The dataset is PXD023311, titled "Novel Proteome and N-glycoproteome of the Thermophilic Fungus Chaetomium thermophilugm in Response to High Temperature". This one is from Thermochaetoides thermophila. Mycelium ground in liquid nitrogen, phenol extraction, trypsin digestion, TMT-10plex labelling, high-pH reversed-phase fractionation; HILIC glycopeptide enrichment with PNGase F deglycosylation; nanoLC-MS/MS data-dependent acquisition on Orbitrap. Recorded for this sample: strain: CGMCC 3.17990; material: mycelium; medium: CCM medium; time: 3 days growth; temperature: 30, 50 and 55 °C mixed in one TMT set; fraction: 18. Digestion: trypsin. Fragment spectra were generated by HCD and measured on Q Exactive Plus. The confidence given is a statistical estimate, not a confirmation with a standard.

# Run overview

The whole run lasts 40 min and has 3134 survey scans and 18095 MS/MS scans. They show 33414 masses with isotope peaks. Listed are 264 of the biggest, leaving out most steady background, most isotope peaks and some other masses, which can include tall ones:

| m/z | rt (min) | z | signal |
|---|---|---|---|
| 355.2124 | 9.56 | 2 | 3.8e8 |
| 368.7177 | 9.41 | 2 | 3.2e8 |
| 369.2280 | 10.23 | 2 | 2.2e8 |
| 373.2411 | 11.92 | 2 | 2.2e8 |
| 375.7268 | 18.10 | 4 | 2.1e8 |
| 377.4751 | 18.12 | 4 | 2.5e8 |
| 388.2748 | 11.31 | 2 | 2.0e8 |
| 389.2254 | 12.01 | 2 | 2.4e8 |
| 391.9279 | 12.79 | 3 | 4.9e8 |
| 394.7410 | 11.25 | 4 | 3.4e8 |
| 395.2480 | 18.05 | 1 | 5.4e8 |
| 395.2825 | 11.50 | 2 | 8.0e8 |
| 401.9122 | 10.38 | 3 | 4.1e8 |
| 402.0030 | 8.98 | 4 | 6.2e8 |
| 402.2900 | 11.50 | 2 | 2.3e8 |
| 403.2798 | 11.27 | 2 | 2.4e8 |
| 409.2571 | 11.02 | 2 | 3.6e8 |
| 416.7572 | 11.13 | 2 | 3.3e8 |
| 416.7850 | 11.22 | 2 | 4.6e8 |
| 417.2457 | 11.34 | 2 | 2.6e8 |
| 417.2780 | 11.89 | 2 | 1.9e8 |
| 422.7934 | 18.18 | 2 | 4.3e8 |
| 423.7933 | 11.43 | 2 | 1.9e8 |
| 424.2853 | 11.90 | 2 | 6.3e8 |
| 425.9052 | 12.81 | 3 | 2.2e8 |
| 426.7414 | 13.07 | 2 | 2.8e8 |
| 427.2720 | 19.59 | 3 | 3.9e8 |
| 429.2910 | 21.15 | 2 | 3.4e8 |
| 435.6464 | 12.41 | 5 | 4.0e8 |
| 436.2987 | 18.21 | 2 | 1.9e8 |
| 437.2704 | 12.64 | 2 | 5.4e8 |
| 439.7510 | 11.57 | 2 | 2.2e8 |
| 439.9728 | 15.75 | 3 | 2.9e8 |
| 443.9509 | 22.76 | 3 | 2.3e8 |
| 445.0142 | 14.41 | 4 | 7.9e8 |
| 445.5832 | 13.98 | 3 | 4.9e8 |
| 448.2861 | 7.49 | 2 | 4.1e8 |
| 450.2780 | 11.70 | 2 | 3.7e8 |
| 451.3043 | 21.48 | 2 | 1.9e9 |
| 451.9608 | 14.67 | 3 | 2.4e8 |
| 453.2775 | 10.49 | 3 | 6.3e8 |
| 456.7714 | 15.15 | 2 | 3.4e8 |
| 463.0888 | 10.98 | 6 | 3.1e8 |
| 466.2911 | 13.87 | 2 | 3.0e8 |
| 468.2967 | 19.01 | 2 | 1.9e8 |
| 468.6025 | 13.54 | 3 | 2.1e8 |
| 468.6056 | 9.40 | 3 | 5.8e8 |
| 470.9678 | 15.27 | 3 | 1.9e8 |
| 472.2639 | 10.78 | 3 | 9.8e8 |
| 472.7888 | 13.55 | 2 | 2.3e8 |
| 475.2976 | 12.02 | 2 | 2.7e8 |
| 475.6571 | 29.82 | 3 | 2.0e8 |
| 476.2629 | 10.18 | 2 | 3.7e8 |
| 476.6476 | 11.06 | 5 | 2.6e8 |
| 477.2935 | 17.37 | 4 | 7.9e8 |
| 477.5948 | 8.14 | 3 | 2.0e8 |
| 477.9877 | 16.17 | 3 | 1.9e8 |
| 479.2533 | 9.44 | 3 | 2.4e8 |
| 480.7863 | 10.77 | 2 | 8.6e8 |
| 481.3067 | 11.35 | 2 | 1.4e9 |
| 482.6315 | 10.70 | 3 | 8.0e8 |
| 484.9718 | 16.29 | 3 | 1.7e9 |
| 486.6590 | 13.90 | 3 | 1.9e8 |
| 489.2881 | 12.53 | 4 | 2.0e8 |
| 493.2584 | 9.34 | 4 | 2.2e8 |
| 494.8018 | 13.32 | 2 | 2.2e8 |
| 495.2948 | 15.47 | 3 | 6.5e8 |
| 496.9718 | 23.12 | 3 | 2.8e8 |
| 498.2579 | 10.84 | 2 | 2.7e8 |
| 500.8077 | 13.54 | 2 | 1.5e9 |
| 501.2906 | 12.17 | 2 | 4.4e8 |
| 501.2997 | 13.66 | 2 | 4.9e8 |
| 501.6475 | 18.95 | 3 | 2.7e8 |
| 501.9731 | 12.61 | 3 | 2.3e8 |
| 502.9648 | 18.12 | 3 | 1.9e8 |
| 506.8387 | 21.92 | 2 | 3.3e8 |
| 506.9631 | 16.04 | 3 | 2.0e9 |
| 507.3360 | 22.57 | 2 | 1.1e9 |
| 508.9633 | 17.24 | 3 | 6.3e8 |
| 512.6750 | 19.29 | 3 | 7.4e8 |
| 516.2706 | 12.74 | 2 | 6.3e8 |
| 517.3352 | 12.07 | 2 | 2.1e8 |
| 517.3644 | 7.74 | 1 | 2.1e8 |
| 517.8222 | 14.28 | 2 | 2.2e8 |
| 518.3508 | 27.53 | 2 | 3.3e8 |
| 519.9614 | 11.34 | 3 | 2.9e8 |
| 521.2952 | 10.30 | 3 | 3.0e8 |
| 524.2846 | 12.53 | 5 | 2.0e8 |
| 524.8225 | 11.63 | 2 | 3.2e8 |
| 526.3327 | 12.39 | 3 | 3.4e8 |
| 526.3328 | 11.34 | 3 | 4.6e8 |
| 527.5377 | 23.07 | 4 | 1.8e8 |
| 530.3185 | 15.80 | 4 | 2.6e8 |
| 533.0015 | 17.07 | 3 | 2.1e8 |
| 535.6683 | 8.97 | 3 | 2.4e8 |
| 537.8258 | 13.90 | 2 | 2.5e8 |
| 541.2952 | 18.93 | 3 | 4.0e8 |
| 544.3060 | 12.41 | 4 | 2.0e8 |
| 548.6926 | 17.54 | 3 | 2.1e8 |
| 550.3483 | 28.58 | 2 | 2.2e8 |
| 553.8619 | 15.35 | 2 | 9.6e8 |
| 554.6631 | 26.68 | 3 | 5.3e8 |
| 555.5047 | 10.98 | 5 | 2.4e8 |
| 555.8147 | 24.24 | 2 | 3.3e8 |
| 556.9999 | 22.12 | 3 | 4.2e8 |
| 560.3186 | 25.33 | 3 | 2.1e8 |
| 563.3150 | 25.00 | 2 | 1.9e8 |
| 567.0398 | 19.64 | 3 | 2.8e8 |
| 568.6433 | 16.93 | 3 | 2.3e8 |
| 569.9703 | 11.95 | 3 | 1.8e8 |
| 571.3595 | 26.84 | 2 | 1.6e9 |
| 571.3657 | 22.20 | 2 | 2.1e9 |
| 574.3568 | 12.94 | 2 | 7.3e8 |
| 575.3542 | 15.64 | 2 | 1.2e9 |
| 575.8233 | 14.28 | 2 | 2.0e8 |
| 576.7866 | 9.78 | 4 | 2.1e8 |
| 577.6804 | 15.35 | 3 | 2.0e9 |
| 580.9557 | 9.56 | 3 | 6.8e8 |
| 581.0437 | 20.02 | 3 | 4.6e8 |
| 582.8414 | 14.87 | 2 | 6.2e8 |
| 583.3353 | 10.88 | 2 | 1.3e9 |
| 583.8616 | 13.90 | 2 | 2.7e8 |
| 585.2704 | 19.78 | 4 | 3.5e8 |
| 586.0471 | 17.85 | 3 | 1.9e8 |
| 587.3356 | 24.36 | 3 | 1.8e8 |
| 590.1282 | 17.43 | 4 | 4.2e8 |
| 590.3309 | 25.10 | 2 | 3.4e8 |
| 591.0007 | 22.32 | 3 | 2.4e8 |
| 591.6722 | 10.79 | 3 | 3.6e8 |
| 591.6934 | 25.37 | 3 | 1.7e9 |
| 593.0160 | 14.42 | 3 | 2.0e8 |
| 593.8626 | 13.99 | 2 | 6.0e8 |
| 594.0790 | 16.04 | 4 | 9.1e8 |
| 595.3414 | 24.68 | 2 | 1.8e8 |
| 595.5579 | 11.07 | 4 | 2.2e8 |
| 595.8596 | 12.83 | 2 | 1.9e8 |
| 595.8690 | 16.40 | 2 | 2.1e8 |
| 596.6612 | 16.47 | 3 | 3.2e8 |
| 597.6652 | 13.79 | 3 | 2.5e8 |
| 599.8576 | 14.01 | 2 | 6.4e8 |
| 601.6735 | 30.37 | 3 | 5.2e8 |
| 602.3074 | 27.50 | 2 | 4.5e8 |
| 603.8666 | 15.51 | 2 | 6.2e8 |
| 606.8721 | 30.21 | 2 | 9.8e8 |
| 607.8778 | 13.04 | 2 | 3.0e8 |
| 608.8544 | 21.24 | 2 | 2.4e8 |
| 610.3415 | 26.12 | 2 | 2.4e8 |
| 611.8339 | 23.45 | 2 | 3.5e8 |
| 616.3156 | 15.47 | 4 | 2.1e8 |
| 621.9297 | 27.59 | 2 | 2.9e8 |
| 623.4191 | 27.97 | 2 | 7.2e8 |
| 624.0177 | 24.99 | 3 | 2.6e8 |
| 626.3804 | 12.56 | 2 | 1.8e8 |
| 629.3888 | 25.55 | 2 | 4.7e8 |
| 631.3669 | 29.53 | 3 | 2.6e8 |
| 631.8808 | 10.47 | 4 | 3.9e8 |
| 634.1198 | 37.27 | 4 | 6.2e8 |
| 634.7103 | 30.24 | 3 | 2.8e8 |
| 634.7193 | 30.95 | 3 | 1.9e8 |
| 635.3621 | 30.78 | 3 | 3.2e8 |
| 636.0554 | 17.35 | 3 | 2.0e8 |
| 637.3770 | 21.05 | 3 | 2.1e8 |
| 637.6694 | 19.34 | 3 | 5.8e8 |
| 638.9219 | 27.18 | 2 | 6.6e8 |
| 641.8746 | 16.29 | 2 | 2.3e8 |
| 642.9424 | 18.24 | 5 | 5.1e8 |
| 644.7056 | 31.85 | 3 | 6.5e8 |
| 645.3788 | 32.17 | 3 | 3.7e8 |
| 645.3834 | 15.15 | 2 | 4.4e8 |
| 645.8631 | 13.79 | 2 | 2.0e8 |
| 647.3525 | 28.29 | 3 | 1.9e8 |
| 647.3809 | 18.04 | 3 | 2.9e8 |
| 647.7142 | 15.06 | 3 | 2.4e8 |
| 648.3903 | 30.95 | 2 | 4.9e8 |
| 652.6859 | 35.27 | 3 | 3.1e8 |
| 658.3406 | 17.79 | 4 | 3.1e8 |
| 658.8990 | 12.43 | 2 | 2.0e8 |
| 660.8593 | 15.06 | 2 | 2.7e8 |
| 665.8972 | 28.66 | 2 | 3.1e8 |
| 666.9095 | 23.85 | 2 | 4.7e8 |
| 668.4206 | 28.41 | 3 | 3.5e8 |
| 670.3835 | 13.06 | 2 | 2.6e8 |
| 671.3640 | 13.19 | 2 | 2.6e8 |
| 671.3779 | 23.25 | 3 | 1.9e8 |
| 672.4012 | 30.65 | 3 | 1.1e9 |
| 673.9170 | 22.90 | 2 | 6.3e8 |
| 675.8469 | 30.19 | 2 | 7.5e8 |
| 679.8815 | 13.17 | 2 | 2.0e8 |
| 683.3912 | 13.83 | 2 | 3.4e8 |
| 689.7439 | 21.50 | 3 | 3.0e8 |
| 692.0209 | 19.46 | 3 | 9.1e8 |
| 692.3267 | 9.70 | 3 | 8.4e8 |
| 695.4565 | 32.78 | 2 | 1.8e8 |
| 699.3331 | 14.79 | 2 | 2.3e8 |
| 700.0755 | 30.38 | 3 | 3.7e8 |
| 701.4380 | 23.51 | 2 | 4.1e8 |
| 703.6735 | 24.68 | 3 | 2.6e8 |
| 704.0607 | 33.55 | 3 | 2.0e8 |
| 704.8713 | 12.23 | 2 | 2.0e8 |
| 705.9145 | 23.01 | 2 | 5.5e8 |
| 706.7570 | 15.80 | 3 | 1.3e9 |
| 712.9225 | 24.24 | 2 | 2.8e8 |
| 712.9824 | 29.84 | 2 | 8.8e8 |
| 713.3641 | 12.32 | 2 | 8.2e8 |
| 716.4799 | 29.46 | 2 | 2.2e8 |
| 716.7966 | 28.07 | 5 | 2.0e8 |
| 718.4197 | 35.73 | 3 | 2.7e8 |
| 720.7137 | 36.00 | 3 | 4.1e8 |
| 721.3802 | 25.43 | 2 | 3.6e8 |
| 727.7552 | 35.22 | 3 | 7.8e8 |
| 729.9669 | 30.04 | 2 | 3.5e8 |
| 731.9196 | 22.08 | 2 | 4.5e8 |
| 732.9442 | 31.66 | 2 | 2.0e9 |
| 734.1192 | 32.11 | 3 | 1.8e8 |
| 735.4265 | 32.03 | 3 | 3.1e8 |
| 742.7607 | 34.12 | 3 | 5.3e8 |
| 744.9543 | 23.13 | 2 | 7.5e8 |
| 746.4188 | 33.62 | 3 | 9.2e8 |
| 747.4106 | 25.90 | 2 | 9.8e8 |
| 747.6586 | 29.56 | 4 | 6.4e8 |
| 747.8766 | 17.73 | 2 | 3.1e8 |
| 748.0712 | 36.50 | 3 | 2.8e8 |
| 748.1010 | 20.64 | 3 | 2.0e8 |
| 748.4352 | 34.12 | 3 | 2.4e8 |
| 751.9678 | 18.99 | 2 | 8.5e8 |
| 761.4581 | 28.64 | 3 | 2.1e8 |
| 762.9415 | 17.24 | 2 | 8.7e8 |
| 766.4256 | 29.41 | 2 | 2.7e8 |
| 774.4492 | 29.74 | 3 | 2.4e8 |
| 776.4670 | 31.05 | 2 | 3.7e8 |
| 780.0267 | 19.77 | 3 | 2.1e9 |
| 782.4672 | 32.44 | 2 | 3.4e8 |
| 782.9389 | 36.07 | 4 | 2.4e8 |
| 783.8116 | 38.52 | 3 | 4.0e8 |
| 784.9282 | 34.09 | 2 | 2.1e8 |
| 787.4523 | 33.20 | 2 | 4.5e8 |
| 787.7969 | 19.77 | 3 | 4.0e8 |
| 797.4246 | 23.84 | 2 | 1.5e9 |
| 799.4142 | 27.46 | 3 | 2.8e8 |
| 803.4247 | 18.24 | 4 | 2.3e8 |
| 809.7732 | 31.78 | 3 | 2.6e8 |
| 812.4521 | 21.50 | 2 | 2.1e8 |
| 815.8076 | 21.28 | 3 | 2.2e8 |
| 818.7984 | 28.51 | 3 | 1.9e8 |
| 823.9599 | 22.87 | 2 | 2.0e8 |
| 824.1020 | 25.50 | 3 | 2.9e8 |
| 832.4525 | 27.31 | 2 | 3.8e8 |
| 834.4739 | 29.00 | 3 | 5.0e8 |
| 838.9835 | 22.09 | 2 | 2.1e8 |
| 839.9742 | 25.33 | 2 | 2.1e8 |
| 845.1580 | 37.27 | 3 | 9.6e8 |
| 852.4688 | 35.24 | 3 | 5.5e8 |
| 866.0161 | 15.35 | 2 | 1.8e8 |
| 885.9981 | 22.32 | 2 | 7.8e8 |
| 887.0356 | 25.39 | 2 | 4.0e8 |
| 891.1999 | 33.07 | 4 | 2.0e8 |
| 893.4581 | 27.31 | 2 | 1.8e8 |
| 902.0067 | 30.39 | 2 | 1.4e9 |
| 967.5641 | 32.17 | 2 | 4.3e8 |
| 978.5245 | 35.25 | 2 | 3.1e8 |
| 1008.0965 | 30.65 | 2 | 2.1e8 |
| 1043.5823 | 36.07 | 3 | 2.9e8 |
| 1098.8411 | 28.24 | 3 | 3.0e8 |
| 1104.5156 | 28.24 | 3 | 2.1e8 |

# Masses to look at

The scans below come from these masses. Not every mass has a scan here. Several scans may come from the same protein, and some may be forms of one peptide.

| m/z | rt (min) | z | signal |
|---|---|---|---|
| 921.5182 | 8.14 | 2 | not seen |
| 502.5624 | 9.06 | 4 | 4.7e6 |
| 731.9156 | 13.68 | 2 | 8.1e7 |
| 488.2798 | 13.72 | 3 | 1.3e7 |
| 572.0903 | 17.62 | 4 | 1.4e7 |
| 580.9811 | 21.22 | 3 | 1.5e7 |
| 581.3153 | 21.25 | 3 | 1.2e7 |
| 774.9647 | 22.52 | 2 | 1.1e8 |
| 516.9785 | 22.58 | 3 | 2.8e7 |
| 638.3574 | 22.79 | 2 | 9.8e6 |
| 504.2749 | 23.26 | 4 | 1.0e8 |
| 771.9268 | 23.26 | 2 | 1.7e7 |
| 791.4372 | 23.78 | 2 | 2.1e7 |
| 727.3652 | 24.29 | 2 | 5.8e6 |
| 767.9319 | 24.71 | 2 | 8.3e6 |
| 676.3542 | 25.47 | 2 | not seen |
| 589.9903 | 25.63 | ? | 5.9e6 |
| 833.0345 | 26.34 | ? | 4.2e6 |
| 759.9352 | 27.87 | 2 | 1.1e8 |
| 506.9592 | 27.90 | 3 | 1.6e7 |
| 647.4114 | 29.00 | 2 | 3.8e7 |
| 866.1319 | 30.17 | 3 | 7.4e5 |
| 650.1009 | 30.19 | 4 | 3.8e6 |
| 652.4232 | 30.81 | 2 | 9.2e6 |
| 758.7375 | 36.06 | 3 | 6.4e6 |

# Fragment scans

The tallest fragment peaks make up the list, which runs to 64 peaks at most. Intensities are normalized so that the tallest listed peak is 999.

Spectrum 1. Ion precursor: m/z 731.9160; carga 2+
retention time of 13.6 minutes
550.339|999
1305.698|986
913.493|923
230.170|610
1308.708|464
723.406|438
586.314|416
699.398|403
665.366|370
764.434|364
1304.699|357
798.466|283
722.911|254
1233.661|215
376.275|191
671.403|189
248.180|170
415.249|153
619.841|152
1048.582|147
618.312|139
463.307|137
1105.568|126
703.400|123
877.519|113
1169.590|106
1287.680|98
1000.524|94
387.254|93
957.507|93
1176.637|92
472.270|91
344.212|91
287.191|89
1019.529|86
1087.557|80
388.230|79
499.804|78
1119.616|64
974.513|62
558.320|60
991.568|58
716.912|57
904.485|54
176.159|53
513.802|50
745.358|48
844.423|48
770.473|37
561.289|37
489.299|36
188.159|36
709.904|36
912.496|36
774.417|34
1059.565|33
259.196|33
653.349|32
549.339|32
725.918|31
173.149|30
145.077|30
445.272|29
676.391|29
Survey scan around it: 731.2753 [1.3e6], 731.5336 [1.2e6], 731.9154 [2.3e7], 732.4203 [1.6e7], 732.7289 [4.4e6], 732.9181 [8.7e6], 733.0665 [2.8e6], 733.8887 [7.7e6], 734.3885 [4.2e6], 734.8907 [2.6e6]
Top candidate: [TMT6plex]-GGAGNIVDSSK[TMT6plex], probability 99%
Source protein: Uncharacterized protein (CTHT_0053670, G0SBI2, Chaetomium thermophilum)
Labelled peaks: 230.170: whole tag; 259.196: a1; 287.191: b1; 344.212: b2; 376.275: y1; 387.254: a3; 415.249: b3; 463.307: y2; 472.270: b4; 550.339: y3; 558.320: a5; 586.314: b5; 665.366: y4; 671.403: a6; 699.398: b6; 722.911: prec-18^2; 723.406: prec-17^2; 764.434: y5; 770.473: a7; 798.466: b7; 877.519: y6; 913.493: b8; 991.568: y7; 1000.524: b9; 1048.582: y8; 1059.565: a10; 1087.557: b10; 1119.616: y9; 1176.637: y10

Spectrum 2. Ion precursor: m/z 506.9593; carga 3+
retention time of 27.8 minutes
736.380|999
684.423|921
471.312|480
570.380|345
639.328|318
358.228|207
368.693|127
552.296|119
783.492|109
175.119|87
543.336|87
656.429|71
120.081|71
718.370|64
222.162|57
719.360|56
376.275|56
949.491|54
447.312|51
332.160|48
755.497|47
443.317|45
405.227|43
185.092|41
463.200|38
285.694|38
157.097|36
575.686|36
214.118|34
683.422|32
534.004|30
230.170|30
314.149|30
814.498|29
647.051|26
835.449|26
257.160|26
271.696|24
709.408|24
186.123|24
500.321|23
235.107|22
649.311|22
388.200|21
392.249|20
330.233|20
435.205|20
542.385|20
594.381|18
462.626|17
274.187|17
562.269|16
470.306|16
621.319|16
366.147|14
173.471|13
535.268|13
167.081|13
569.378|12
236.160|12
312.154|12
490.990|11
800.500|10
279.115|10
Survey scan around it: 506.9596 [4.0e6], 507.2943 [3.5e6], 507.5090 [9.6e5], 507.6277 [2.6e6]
Top candidate: [TMT6plex]-QIVNVPSFMVR, probability 99%
Source protein: 40S ribosomal protein s9-like protein (CTHT_0011770, G0S0Z4, Chaetomium thermophilum)
Labelled peaks: 120.081: imm. F; 157.097: int. PS-28; 167.081: int. PS-18; 175.119: y1; 185.092: int. PS; 186.123: int. VN-28; 214.118: int. VN; 230.170: whole tag; 235.107: int. SF; 257.160: y2-17; 274.187: y2; 279.115: int. FM; 314.149: int. PSF-18; 330.233: a1; 332.160: int. PSF; 358.228: b1; 366.147: int. SFM; 368.693: y6^2; 388.200: y3-17; 405.227: y3; 443.317: a2; 463.200: int. PSFM; 471.312: b2; 535.268: y4-17; 542.385: a3; 552.296: y4; 562.269: int. PSFMV; 570.380: b3; 621.319: y5-18; 639.328: y5; 656.429: a4; 684.423: b4; 718.370: y6-18; 719.360: y6-17; 736.380: y6; 755.497: a5; 783.492: b5; 835.449: y7; 949.491: y8

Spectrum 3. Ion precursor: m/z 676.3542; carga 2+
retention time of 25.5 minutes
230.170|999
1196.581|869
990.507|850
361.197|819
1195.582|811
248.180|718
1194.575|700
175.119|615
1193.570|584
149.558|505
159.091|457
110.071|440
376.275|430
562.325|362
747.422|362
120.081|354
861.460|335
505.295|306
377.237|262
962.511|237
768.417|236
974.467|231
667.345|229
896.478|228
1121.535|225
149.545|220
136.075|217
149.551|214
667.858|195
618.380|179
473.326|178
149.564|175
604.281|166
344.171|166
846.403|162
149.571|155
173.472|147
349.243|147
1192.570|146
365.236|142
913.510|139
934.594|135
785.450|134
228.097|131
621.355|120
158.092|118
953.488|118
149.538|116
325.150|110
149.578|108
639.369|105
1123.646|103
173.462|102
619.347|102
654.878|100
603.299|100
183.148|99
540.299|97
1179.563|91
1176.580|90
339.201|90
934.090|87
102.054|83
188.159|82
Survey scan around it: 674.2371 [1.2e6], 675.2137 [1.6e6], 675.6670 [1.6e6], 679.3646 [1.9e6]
Top candidate: [TMT6plex]-FQLENEWR as its M+1 isotope, probability 99%
Source protein: Putative resistance protein (CTHT_0025910, G0S691, Chaetomium thermophilum)
Labelled peaks: 102.054: imm. E; 120.081: imm. F; 158.092: y1-17; 159.091: imm. W; 175.119: y1; 230.170: whole tag; 344.171: y2-17; 349.243: a1; 361.197: y2; 377.237: b1; 505.295: b2; 604.281: y4; 618.380: b3; 747.422: b4; 846.403: y6; 861.460: b5; 962.511: a6; 974.467: y7; 990.507: b6; 1176.580: b7

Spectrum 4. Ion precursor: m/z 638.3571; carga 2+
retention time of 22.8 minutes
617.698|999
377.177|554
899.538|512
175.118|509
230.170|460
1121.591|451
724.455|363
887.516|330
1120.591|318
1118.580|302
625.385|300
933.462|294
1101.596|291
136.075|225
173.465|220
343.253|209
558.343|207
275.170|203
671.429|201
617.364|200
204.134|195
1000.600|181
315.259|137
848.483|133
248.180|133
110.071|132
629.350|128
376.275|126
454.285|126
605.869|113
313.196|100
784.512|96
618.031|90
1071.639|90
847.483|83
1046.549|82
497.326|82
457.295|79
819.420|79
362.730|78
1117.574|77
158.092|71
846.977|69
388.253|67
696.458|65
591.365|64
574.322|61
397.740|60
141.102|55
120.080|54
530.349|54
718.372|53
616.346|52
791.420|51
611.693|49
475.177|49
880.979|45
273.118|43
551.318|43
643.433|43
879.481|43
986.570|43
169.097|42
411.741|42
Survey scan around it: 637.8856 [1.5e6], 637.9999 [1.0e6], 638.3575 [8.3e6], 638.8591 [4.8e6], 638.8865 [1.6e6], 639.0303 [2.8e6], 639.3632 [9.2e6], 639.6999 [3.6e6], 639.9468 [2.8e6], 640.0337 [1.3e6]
Top candidate: [TMT6plex]-INTILDSDR, probability 99%
Source protein: Putative resistance protein (CTHT_0025910, G0S691, Chaetomium thermophilum)
Labelled peaks: 158.092: y1-17; 175.118: y1; 230.170: whole tag; 273.118: y2-17; 315.259: a1; 343.253: b1; 377.177: y3; 457.295: b2; 475.177: y4-17; 530.349: a3; 558.343: b3; 629.350: prec-18^2; 643.433: a4; 671.429: b4; 718.372: y6; 784.512: b5; 819.420: y7; 899.538: b6; 933.462: y8; 986.570: b7; 1101.596: b8

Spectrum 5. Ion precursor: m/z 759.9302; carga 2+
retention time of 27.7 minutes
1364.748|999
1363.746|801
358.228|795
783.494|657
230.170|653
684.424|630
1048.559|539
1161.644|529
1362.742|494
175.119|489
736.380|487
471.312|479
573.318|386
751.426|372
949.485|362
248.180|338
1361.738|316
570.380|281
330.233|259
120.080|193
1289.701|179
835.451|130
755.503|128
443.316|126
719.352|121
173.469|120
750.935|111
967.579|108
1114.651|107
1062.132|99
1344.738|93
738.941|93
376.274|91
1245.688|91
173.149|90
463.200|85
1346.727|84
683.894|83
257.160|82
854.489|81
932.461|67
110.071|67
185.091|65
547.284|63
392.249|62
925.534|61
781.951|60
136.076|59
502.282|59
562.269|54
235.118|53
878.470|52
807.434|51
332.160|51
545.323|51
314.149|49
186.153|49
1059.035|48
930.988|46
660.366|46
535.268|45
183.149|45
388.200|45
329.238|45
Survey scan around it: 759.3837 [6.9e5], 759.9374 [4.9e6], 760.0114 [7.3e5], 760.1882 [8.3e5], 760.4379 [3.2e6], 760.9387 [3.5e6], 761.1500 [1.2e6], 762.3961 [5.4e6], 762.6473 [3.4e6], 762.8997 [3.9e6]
Same neutral mass as scan 2, in a different charge state and at about the same time. Shared peaks include scan 2's b2, b3, b4, b5, y1, y6, y7 and y8.
Top candidate: [TMT6plex]-QIVNVPSFMVR, probability 90%
Source protein: 40S ribosomal protein s9-like protein (CTHT_0011770, G0S0Z4, Chaetomium thermophilum)
Labelled peaks: 120.080: imm. F; 175.119: y1; 185.091: int. PS; 230.170: whole tag; 257.160: y2-17; 314.149: int. PSF-18; 330.233: a1; 332.160: int. PSF; 358.228: b1; 388.200: y3-17; 443.316: a2; 463.200: int. PSFM; 471.312: b2; 535.268: y4-17; 562.269: int. PSFMV; 570.380: b3; 684.424: b4; 719.352: y6-17; 736.380: y6; 750.935: prec-18^2; 751.426: prec-17^2; 783.494: b5; 835.451: y7; 932.461: y8-17; 949.485: y8; 967.579: b7; 1048.559: y9; 1114.651: b8; 1161.644: y10; 1245.688: b9

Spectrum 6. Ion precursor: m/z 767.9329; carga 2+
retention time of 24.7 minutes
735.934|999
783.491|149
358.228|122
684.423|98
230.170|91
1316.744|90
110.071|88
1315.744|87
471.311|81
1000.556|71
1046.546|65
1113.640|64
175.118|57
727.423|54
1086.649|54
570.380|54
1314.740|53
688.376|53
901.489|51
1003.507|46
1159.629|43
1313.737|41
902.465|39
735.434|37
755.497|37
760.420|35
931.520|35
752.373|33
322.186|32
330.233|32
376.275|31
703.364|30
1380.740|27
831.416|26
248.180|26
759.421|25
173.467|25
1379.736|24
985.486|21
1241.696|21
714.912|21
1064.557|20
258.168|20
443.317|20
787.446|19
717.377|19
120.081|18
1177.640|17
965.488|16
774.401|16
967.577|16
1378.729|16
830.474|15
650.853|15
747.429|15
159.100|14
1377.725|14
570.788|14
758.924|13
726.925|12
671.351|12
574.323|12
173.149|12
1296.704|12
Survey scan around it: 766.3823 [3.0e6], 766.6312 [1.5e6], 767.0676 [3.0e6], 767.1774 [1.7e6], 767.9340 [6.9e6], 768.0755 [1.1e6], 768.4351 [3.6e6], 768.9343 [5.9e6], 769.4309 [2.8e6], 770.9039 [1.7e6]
Compared with scan 2, this peptide measures about 16.00 Da heavier. Recurring here: scan 2's b1, b2, b3, b4, b5 and y1. Moved by the same mass: scan 2's y6 to 752.373, y8 to 965.488.
Top candidate: [TMT6plex]-QIVNVPSFM[Oxidation]VR, probability 99%
Source protein: 40S ribosomal protein s9-like protein (CTHT_0011770, G0S0Z4, Chaetomium thermophilum)
Labelled peaks: 120.081: imm. F; 175.118: y1; 230.170: whole tag; 330.233: a1; 358.228: b1; 443.317: a2; 471.311: b2; 570.380: b3; 684.423: b4; 688.376: y6-64; 735.934: prec-64^2; 752.373: y6; 755.497: a5; 758.924: prec-18^2; 759.421: prec-17^2; 783.491: b5; 787.446: y7-64; 901.489: y8-64; 965.488: y8; 967.577: b7; 1000.556: y9-64; 1046.546: y9-18; 1064.557: y9; 1113.640: y10-64; 1159.629: y10-18; 1177.640: y10

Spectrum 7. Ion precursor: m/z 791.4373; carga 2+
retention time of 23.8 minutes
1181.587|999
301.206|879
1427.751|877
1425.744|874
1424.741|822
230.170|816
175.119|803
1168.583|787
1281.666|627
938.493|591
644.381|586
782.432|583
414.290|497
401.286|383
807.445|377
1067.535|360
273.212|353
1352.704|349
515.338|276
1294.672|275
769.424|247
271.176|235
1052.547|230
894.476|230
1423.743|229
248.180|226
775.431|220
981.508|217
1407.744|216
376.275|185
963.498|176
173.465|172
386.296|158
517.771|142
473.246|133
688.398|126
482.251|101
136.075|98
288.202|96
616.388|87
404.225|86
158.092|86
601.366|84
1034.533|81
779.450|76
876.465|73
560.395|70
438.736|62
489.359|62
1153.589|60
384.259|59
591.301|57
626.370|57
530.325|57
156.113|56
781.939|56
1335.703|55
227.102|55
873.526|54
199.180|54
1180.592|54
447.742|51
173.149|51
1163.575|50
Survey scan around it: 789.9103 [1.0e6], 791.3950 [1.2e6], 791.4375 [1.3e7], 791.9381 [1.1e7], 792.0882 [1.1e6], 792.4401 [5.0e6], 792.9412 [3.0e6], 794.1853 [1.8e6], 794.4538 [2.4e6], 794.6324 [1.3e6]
Top candidate: [TMT6plex]-ALTEYSSAEILR, probability 99%
Source protein: Glutamate 5-kinase-like protein (CTHT_0022420, G0S436, Chaetomium thermophilum)
Labelled peaks: 136.075: imm. Y; 158.092: y1-17; 175.119: y1; 230.170: whole tag; 271.176: y2-17; 273.212: a1; 288.202: y2; 301.206: b1; 384.259: y3-17; 386.296: a2; 401.286: y3; 414.290: b2; 515.338: b3; 530.325: y4; 601.366: y5; 616.388: a4; 626.370: b4-18; 644.381: b4; 688.398: y6; 775.431: y7; 779.450: a5; 782.432: prec-18^2; 807.445: b5; 876.465: b6-18; 894.476: b6; 938.493: y8; 963.498: b7-18; 981.508: b7; 1034.533: b8-18; 1052.547: b8; 1067.535: y9; 1153.589: a9; 1163.575: b9-18; 1168.583: y10; 1181.587: b9; 1281.666: y11; 1294.672: b10; 1407.744: b11

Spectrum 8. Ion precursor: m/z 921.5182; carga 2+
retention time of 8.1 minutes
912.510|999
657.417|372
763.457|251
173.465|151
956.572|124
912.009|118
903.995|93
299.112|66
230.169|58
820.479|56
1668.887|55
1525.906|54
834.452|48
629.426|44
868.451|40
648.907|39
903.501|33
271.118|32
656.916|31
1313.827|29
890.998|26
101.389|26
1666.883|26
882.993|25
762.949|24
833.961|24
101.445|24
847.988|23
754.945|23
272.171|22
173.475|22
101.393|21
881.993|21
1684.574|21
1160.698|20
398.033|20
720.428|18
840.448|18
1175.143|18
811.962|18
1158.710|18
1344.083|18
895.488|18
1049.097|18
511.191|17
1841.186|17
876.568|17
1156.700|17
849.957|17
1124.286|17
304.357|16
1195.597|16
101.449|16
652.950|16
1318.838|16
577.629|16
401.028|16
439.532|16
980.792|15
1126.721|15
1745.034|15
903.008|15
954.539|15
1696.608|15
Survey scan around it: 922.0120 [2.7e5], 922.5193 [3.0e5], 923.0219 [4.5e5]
Top candidate: no confident match

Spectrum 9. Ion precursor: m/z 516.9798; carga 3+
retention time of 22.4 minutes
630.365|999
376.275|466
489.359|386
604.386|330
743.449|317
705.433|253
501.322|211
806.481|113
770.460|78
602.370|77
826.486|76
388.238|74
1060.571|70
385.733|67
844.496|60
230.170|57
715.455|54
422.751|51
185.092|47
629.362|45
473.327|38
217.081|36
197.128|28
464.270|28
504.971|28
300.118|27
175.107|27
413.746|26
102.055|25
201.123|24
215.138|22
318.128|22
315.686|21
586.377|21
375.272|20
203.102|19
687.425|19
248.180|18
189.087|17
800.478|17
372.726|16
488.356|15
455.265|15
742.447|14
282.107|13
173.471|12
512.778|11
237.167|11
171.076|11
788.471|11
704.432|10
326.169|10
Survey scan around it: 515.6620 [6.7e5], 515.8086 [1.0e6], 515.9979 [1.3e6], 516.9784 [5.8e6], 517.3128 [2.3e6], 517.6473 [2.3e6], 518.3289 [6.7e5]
Top candidate: [TMT6plex]-GTIEITTDIK[TMT6plex], probability 99%
Source protein: 60S acidic ribosomal protein P0 (CTHT_0067070, G0SGP3, Chaetomium thermophilum)
Labelled peaks: 102.055: imm. E; 175.107: int. TT-28; 185.092: int. TT-18; 189.087: int. TD-28; 197.128: int. TI-18; 203.102: int. TT; 215.138: int. TI; 217.081: int. TD; 230.170: whole tag; 300.118: int. TTD-18; 318.128: int. TTD; 376.275: y1; 388.238: b2; 473.327: a3; 489.359: y2; 501.322: b3; 586.377: y3-18; 602.370: a4; 604.386: y3; 630.365: b4; 687.425: y4-18; 705.433: y4; 715.455: a5; 743.449: b5; 788.471: y5-18; 806.481: y5; 826.486: b6-18; 844.496: b6; 1060.571: b8

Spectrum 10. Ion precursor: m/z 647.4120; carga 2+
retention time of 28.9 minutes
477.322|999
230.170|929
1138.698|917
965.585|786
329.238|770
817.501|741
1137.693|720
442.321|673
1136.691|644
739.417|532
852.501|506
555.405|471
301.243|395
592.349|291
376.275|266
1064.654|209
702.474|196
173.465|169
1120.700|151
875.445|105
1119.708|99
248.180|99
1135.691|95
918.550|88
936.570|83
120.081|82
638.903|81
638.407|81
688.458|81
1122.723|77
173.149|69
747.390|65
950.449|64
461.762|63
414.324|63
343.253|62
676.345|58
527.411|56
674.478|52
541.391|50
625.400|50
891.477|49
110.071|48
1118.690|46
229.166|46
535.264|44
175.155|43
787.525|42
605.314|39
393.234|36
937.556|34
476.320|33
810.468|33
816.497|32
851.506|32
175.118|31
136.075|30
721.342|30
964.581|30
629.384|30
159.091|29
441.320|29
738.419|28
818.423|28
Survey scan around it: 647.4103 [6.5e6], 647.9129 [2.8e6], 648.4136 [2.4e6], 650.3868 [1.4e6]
Top candidate: [TMT6plex]-VLLFDTK[TMT6plex], probability 99%
Source protein: Glycogen [starch] synthase (CTHT_0028430, G0S7Q3, Chaetomium thermophilum)
Labelled peaks: 120.081: imm. F; 230.170: whole tag; 301.243: a1; 329.238: b1; 376.275: y1; 414.324: a2; 442.321: b2; 477.322: y2; 527.411: a3; 555.405: b3; 592.349: y3; 638.407: prec-18^2; 638.903: prec-17^2; 674.478: a4; 702.474: b4; 739.417: y4; 817.501: b5; 852.501: y5; 918.550: b6; 965.585: y6

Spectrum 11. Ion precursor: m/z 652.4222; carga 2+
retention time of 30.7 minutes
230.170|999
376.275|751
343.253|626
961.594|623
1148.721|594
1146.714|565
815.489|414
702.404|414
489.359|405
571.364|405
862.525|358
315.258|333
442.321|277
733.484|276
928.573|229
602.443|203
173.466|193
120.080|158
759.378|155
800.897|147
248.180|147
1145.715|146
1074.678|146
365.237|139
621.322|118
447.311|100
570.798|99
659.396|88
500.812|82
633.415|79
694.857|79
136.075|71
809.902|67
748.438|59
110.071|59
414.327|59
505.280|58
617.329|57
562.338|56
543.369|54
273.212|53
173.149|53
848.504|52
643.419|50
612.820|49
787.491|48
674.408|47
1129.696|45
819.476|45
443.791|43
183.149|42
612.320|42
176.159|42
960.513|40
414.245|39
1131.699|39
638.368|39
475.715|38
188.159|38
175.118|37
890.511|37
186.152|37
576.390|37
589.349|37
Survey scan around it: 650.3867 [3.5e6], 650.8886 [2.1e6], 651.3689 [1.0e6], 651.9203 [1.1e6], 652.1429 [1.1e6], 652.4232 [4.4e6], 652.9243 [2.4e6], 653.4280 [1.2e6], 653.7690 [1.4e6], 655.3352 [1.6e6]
Top candidate: [TMT6plex]-IVEMIIK[TMT6plex], probability 99%
Source protein: Sorting nexin MVP1 (CTHT_0072190, G0SFU7, Chaetomium thermophilum)
Labelled peaks: 230.170: whole tag; 315.258: a1; 343.253: b1; 376.275: y1; 414.327: a2; 442.321: b2; 489.359: y2; 543.369: a3; 571.364: b3; 602.443: y3; 643.419: prec-18^2; 674.408: a4; 702.404: b4; 733.484: y4; 787.491: a5; 815.489: b5; 862.525: y5; 928.573: b6; 961.594: y6

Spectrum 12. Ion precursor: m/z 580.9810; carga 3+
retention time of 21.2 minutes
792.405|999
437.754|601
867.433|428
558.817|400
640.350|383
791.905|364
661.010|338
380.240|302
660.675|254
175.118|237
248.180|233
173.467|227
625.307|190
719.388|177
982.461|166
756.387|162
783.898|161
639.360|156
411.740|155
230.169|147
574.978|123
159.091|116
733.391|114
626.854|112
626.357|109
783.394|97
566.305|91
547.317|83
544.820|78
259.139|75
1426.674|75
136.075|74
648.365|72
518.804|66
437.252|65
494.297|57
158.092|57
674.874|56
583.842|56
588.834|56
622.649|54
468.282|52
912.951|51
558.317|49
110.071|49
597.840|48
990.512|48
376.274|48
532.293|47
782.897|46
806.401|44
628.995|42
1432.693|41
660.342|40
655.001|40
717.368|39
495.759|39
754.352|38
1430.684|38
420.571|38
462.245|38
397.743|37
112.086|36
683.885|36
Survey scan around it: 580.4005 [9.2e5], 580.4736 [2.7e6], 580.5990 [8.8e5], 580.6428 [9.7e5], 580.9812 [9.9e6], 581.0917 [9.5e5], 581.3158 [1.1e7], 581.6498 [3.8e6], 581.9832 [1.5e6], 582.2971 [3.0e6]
Top candidate: [TMT6plex]-GK[TMT6plex]DDLEYWTR, probability 99%
Source protein: LIM-domain binding protein-domain-containing protein (CTHT_0004980, G0RY08, Chaetomium thermophilum)
Labelled peaks: 112.086: imm. R-17; 136.075: imm. Y; 158.092: y1-17; 159.091: imm. W; 175.118: y1; 230.169: whole tag; 259.139: y2-17; 380.240: b3^2; 437.754: b4^2; 462.245: y3; 494.297: b5^2; 558.817: b6^2; 574.978: prec-18^3; 625.307: y4; 640.350: b7^2; 733.391: b8^2; 754.352: y5; 867.433: y6; 982.461: y7

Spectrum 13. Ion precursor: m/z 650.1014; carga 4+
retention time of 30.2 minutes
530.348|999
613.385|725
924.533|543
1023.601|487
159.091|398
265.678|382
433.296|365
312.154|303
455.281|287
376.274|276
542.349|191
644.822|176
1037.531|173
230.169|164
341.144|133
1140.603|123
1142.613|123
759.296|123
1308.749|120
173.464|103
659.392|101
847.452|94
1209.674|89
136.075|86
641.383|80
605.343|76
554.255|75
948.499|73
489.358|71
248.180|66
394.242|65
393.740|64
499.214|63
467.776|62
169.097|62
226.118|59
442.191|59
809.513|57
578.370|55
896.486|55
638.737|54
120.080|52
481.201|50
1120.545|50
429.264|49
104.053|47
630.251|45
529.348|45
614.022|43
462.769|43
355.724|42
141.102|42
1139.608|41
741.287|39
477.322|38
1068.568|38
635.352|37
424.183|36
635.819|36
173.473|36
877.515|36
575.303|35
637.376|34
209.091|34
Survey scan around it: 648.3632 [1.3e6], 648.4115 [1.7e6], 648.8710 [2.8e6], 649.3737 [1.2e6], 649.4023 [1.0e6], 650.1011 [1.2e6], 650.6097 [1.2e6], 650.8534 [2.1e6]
Top candidate: [TMT6plex]-AGAIAPVDVWVPAGN[Deamidated]TGMEPGK[TMT6plex] as its M+1 isotope, probability 90%
Source protein: 60S acidic ribosomal protein P0 (CTHT_0067070, G0SGP3, Chaetomium thermophilum)
Labelled peaks: 104.053: imm. M; 141.102: int. AP-28; 159.091: imm. W; 169.097: int. AP; 226.118: int. PAG; 230.169: whole tag; 265.678: y3^2; 312.154: int. PVD; 341.144: int. PAGN[Deamidated]; 376.274: y1; 429.264: b3; 433.296: y2; 442.191: int. PAGN[Deamidated]T; 499.214: int. PAGN[Deamidated]TG; 530.348: y3; 542.349: b4; 613.385: b5; 635.819: y11-18^2; 641.383: y4-18; 644.822: y11^2; 659.392: y4; 809.513: b7; 847.452: y6; 924.533: b8; 948.499: y7; 1023.601: b9; 1120.545: y9; 1209.674: b10; 1308.749: b11

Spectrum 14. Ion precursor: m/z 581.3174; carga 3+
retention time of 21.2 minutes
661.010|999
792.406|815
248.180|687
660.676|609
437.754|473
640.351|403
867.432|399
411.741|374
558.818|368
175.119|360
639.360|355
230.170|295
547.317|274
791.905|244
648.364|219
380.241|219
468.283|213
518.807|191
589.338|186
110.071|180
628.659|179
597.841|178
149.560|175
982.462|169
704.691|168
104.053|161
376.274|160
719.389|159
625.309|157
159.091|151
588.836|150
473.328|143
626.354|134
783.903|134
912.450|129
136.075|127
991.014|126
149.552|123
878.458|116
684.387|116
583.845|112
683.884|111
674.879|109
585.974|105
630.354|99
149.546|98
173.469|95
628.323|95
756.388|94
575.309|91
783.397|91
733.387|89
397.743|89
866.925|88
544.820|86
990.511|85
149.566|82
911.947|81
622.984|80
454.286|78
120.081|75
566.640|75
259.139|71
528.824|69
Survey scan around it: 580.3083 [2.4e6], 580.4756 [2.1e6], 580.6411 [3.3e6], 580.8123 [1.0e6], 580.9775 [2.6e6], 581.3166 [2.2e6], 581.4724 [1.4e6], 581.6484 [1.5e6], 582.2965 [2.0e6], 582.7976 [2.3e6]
Top candidate: [TMT6plex]-GK[TMT6plex]DDLEYWTR as its M+1 isotope, probability 98%
Source protein: LIM-domain binding protein-domain-containing protein (CTHT_0004980, G0RY08, Chaetomium thermophilum)
Labelled peaks: 136.075: imm. Y; 159.091: imm. W; 175.119: y1; 230.170: whole tag; 259.139: y2-17; 380.241: b3^2; 437.754: b4^2; 558.818: b6^2; 575.309: prec-17^3; 625.309: y4; 640.351: b7^2; 733.387: b8^2; 867.432: y6; 982.462: y7

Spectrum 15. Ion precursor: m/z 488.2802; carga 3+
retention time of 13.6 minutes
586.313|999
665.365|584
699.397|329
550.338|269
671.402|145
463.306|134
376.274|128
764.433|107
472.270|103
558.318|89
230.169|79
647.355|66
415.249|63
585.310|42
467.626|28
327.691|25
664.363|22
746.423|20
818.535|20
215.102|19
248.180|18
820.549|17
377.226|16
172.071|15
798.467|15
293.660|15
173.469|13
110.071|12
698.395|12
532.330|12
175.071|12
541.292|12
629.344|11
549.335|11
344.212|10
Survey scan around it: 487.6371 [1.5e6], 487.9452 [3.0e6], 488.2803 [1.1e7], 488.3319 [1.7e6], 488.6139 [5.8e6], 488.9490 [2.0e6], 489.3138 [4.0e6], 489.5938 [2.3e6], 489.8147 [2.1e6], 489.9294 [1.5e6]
Same neutral mass as scan 1, at another charge and at about the same time. Recurring here: that scan's b5, b6, b7, y1, y2, y3, y4 and y5.
Top candidate: [TMT6plex]-GGAGNIVDSSK[TMT6plex], probability 99%
Source protein: Uncharacterized protein (CTHT_0053670, G0SBI2, Chaetomium thermophilum)
Labelled peaks: 172.071: int. GN; 175.071: int. SS; 215.102: int. VD; 230.169: whole tag; 344.212: b2; 376.274: y1; 415.249: b3; 463.306: y2; 472.270: b4; 532.330: y3-18; 550.338: y3; 558.318: a5; 586.313: b5; 647.355: y4-18; 665.365: y4; 671.402: a6; 699.397: b6; 746.423: y5-18; 764.433: y5; 798.467: b7

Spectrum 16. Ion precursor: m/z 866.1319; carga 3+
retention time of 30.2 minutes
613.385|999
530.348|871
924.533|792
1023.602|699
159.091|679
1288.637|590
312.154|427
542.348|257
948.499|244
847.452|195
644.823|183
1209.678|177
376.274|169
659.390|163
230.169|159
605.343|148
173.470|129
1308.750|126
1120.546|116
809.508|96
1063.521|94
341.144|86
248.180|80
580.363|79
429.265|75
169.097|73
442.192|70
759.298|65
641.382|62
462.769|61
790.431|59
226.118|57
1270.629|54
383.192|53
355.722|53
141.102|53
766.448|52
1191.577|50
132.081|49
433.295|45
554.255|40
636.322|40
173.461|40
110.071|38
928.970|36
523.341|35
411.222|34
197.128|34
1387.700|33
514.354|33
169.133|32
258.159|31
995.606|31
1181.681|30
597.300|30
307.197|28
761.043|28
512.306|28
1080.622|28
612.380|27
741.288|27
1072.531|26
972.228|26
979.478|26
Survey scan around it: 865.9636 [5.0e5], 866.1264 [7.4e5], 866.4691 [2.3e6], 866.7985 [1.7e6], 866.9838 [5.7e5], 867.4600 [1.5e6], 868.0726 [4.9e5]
Top candidate: [TMT6plex]-AGAIAPVDVWVPAGN[Deamidated]TGMEPGK[TMT6plex], probability 99%
Source protein: 60S acidic ribosomal protein P0 (CTHT_0067070, G0SGP3, Chaetomium thermophilum)
Labelled peaks: 141.102: int. AP-28; 159.091: imm. W; 169.097: int. AP; 169.133: int. PV-28; 197.128: int. PV; 226.118: int. PAG; 230.169: whole tag; 312.154: int. PVD; 341.144: int. PAGN[Deamidated]; 376.274: y1; 383.192: int. APVD; 411.222: int. PVDV; 429.265: b3; 433.295: y2; 442.192: int. PAGN[Deamidated]T; 514.354: a4; 530.348: y3; 542.348: b4; 597.300: int. PVDVW; 613.385: b5; 641.382: y4-18; 644.823: y11^2; 659.390: y4; 790.431: y5; 809.508: b7; 847.452: y6; 924.533: b8; 948.499: y7; 995.606: a9; 1023.602: b9; 1063.521: y8; 1120.546: y9; 1181.681: a10; 1191.577: y10; 1209.678: b10; 1270.629: y11-18; 1288.637: y11; 1308.750: b11; 1387.700: y12

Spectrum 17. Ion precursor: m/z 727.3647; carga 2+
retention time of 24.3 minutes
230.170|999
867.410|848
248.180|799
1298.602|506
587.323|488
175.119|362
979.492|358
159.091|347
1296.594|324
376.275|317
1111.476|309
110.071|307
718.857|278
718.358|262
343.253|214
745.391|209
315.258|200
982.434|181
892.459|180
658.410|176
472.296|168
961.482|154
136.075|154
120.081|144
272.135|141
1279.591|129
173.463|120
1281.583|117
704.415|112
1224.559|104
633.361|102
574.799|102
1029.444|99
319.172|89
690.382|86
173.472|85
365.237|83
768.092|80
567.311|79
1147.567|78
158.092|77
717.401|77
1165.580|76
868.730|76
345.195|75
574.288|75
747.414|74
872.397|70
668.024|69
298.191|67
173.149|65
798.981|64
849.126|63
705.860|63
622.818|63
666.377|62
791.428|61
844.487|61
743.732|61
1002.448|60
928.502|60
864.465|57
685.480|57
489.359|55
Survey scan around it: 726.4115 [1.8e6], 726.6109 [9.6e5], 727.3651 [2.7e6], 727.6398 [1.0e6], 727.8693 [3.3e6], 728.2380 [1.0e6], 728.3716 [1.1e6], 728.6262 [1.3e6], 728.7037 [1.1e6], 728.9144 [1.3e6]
Top candidate: [TMT6plex]-IEDGTFSWNR, probability 99%
Source protein: Putative resistance protein (CTHT_0025910, G0S691, Chaetomium thermophilum)
Labelled peaks: 120.081: imm. F; 158.092: y1-17; 159.091: imm. W; 175.119: y1; 230.170: whole tag; 272.135: y2-17; 315.258: a1; 343.253: b1; 472.296: b2; 587.323: b3; 717.401: a5; 718.358: prec-18^2; 718.857: prec-17^2; 745.391: b5; 864.465: a6; 867.410: y7; 892.459: b6; 961.482: b7-18; 979.492: b7; 982.434: y8; 1111.476: y9; 1147.567: b8-18; 1165.580: b8

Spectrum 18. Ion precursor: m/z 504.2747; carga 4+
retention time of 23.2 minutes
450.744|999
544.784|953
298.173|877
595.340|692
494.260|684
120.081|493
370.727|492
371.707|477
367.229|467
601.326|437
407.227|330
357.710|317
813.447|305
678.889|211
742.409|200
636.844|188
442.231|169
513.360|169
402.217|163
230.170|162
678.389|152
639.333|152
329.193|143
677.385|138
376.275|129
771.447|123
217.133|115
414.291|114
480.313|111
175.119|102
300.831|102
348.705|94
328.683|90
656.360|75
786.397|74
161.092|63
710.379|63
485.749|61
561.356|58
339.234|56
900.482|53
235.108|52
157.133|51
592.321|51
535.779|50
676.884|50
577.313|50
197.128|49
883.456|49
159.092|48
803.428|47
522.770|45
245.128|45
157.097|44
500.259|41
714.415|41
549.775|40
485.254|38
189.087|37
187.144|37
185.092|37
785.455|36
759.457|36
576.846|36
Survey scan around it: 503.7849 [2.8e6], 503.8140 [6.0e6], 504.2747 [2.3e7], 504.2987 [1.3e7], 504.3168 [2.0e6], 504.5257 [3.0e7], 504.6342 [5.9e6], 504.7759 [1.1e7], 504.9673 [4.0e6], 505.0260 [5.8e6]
Top candidate: [TMT6plex]-HIDFALTSPFGGGRPGR, probability 99%
Source protein: 40S ribosomal protein s9-like protein (CTHT_0011770, G0S0Z4, Chaetomium thermophilum)
Labelled peaks: 120.081: imm. F; 157.097: int. SP-28; 161.092: int. TS-28; 175.119: y1; 185.092: int. SP; 189.087: int. TS; 217.133: int. PF-28; 230.170: whole tag; 245.128: int. PF; 298.173: b3^2; 300.831: y9^3; 328.683: y7^2; 329.193: y3; 339.234: a1; 367.229: b1; 371.707: b4^2; 402.217: y8^2; 407.227: b5^2; 442.231: y9-17^2; 450.744: y9^2; 480.313: b2; 485.254: y10-18^2; 485.749: y10-17^2; 494.260: y10^2; 535.779: y11-18^2; 544.784: y11^2; 592.321: y12-18^2; 595.340: b3; 601.326: y12^2; 636.844: y13^2; 639.333: y7-17; 656.360: y7; 710.379: y14^2; 714.415: a4; 742.409: b4; 785.455: a5; 786.397: y8-17; 803.428: y8; 813.447: b5; 883.456: y9-17; 900.482: y9

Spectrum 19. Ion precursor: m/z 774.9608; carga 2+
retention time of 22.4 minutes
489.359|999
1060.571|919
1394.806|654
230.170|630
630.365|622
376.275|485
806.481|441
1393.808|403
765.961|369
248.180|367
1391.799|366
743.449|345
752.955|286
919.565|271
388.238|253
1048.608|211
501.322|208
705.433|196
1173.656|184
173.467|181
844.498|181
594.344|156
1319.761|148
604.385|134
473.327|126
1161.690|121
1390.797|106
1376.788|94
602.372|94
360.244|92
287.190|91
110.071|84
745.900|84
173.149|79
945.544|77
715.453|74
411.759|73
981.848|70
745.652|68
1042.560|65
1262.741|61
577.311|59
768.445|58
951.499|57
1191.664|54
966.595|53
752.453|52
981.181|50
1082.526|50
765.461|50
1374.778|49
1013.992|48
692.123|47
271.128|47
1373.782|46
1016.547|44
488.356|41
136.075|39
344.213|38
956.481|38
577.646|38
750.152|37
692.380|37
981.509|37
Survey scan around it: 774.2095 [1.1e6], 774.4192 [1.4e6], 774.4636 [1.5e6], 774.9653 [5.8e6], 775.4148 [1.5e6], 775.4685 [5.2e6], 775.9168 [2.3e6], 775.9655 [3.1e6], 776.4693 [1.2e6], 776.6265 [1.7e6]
The same neutral mass as scan 9, at another charge and at about the same time. Recurring here: that scan's b5, b6, b8, y1, y2, y3, y4 and y5.
Top candidate: [TMT6plex]-GTIEITTDIK[TMT6plex], probability 99%
Source protein: 60S acidic ribosomal protein P0 (CTHT_0067070, G0SGP3, Chaetomium thermophilum)
Labelled peaks: 230.170: whole tag; 287.190: b1; 360.244: a2; 376.275: y1; 388.238: b2; 473.327: a3; 489.359: y2; 501.322: b3; 602.372: a4; 604.385: y3; 630.365: b4; 705.433: y4; 715.453: a5; 743.449: b5; 765.961: prec-18^2; 806.481: y5; 844.498: b6; 919.565: y6; 945.544: b7; 1042.560: b8-18; 1048.608: y7; 1060.571: b8; 1161.690: y8; 1173.656: b9; 1262.741: y9

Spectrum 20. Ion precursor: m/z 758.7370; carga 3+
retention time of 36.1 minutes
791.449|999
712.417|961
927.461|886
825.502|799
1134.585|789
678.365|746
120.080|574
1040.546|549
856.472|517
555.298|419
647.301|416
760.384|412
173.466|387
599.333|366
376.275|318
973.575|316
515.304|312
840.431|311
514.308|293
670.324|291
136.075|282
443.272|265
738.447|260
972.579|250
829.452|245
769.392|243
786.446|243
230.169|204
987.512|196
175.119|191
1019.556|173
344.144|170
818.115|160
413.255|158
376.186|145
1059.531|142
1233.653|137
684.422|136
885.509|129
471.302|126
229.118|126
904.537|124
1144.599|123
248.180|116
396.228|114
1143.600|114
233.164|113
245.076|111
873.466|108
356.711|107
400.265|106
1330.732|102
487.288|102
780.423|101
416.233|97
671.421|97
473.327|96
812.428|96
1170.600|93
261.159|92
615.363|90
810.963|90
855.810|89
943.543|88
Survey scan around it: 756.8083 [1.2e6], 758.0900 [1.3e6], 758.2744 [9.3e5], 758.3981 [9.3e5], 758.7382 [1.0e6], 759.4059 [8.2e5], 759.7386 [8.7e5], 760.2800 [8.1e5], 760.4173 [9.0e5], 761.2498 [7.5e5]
Top candidate: [TMT6plex]-ADVYLLDDVLSAVDSHVGR as its M+1 isotope, probability 99%
Source protein: Putative resistance protein (CTHT_0025910, G0S691, Chaetomium thermophilum)
Labelled peaks: 136.075: imm. Y; 175.119: y1; 230.169: whole tag; 344.144: int. LDD; 416.233: b2; 515.304: b3; 555.298: y5; 670.324: y6; 678.365: b4; 769.392: y7; 791.449: b5; 840.431: y8; 904.537: b6; 927.461: y9; 1019.556: b7; 1040.546: y10; 1134.585: b8; 1233.653: b9

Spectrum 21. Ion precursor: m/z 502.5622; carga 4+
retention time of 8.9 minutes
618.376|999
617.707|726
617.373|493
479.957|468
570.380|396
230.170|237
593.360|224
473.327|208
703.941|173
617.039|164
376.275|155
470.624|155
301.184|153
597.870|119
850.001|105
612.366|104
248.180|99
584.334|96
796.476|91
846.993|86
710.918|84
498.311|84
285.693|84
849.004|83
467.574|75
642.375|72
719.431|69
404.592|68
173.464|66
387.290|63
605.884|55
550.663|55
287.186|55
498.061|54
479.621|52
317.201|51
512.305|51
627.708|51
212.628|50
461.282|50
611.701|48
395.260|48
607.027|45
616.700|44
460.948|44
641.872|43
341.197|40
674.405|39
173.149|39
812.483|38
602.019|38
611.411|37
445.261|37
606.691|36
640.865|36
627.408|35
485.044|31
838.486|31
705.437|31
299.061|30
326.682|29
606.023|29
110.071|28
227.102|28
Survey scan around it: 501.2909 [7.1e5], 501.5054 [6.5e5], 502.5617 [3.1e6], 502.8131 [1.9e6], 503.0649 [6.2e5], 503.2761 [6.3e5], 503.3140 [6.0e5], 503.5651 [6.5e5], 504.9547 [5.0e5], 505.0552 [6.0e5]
Top candidate: [TMT6plex]-SQRPVK[TMT6plex]PE[Carbamidomethyl]PPK[TMT6plex], probability 55%; else none of these, probability 45%
Source protein: Putative 60S ribosomal protein (CTHT_0070250, G0SHJ6, Chaetomium thermophilum), if the peptide is right
Labelled peaks: 230.170: whole tag; 285.693: y3^2; 301.184: b3^2; 317.201: b1; 341.197: b4-17^2; 376.275: y1; 445.261: b2; 473.327: y2; 479.957: b8^3; 498.061: prec-18^4; 498.311: prec-17^4; 512.305: b9^3; 570.380: y3; 584.334: b3-17; 605.884: y6^2; 703.941: y8^2; 710.918: b8-17^2; 719.431: b8^2

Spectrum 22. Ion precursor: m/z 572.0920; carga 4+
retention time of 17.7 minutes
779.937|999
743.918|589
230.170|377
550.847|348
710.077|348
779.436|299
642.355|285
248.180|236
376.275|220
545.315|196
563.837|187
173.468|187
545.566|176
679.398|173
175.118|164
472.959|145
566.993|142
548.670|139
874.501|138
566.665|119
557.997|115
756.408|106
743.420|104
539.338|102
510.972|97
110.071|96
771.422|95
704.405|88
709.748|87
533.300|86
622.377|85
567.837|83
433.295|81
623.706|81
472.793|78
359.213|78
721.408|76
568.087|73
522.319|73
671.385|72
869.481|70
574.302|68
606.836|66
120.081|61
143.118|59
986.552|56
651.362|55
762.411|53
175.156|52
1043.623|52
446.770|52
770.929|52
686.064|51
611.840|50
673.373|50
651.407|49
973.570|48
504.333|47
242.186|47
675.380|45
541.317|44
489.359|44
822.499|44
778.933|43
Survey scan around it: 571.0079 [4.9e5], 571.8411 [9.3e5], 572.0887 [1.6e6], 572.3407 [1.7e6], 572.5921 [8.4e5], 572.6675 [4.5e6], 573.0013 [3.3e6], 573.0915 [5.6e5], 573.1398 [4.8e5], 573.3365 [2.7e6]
Top candidate: [TMT6plex]-EK[TMT6plex]LDK[TMT6plex]DNIPQLER, probability 98%
Source protein: Sorting nexin MVP1 (CTHT_0072190, G0SFU7, Chaetomium thermophilum)
Labelled peaks: 175.118: y1; 230.170: whole tag; 359.213: b1; 472.793: b4^2; 472.959: b6^3; 510.972: b7^3; 548.670: b8^3; 567.837: prec-17^4; 568.087: prec-17^4 13C; 623.706: b10^3; 642.355: y5; 671.385: y9^2; 822.499: b8^2; 869.481: y7

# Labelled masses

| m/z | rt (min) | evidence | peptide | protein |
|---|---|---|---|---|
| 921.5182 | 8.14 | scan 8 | unassigned | - |
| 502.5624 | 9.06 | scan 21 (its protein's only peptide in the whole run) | [TMT6plex]-SQRPVK[TMT6plex]PE[Carbamidomethyl]PPK[TMT6plex] (uncertain) | Putative 60S ribosomal protein (G0SHJ6), if the peptide is right (rests on one peptide) |
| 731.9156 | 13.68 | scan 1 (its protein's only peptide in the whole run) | [TMT6plex]-GGAGNIVDSSK[TMT6plex] | Uncharacterized protein (G0SBI2) (rests on one peptide) |
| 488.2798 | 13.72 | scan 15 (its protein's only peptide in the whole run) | [TMT6plex]-GGAGNIVDSSK[TMT6plex] | Uncharacterized protein (G0SBI2) (rests on one peptide) |
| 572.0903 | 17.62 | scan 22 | [TMT6plex]-EK[TMT6plex]LDK[TMT6plex]DNIPQLER | Sorting nexin MVP1 (G0SFU7) |
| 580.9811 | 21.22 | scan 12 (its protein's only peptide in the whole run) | [TMT6plex]-GK[TMT6plex]DDLEYWTR | LIM-domain binding protein-domain-containing protein (G0RY08) (rests on one peptide) |
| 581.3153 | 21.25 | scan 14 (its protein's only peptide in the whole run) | [TMT6plex]-GK[TMT6plex]DDLEYWTR as its M+1 isotope | LIM-domain binding protein-domain-containing protein (G0RY08) (rests on one peptide) |
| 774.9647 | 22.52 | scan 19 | [TMT6plex]-GTIEITTDIK[TMT6plex] | 60S acidic ribosomal protein P0 (G0SGP3) |
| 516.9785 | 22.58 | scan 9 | [TMT6plex]-GTIEITTDIK[TMT6plex] | 60S acidic ribosomal protein P0 (G0SGP3) |
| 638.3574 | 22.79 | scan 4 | [TMT6plex]-INTILDSDR | Putative resistance protein (G0S691) |
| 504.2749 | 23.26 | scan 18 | [TMT6plex]-HIDFALTSPFGGGRPGR | 40S ribosomal protein s9-like protein (G0S0Z4) |
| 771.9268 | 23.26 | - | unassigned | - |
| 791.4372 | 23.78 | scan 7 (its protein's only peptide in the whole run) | [TMT6plex]-ALTEYSSAEILR | Glutamate 5-kinase-like protein (G0S436) (rests on one peptide) |
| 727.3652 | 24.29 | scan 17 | [TMT6plex]-IEDGTFSWNR | Putative resistance protein (G0S691) |
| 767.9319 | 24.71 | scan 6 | [TMT6plex]-QIVNVPSFM[Oxidation]VR | 40S ribosomal protein s9-like protein (G0S0Z4) |
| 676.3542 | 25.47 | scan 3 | [TMT6plex]-FQLENEWR as its M+1 isotope | Putative resistance protein (G0S691) |
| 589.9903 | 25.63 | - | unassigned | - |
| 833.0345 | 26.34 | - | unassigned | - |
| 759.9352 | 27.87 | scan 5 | [TMT6plex]-QIVNVPSFMVR | 40S ribosomal protein s9-like protein (G0S0Z4) |
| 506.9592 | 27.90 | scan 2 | [TMT6plex]-QIVNVPSFMVR | 40S ribosomal protein s9-like protein (G0S0Z4) |
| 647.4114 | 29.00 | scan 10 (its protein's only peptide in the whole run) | [TMT6plex]-VLLFDTK[TMT6plex] | Glycogen [starch] synthase (G0S7Q3) (rests on one peptide) |
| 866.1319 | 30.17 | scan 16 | [TMT6plex]-AGAIAPVDVWVPAGN[Deamidated]TGMEPGK[TMT6plex] | 60S acidic ribosomal protein P0 (G0SGP3) |
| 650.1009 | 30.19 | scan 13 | [TMT6plex]-AGAIAPVDVWVPAGN[Deamidated]TGMEPGK[TMT6plex] as its M+1 isotope | 60S acidic ribosomal protein P0 (G0SGP3) |
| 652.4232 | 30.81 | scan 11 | [TMT6plex]-IVEMIIK[TMT6plex] | Sorting nexin MVP1 (G0SFU7) |
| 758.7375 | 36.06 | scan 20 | [TMT6plex]-ADVYLLDDVLSAVDSHVGR as its M+1 isotope | Putative resistance protein (G0S691) |

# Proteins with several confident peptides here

- Scans 2, 5, 6 and 18: 2 peptides of 40S ribosomal protein s9-like protein (CTHT_0011770, G0S0Z4, Chaetomium thermophilum). These scans cover residues 137-147 and 153-169 of its 190 residues.
- Scans 3, 4, 17 and 20: 4 peptides of Putative resistance protein (CTHT_0025910, G0S691, Chaetomium thermophilum). These scans cover residues 644-653, 785-803, 1191-1198 and 1509-1517 of its 1571 residues.
- Scans 9, 13, 16 and 19: 2 peptides of 60S acidic ribosomal protein P0 (CTHT_0067070, G0SGP3, Chaetomium thermophilum). These scans cover residues 111-132 and 148-157 of its 312 residues.
- Scans 11 and 22: 2 peptides of Sorting nexin MVP1 (CTHT_0072190, G0SFU7, Chaetomium thermophilum). These scans cover residues 608-620 and 648-654 of its 723 residues.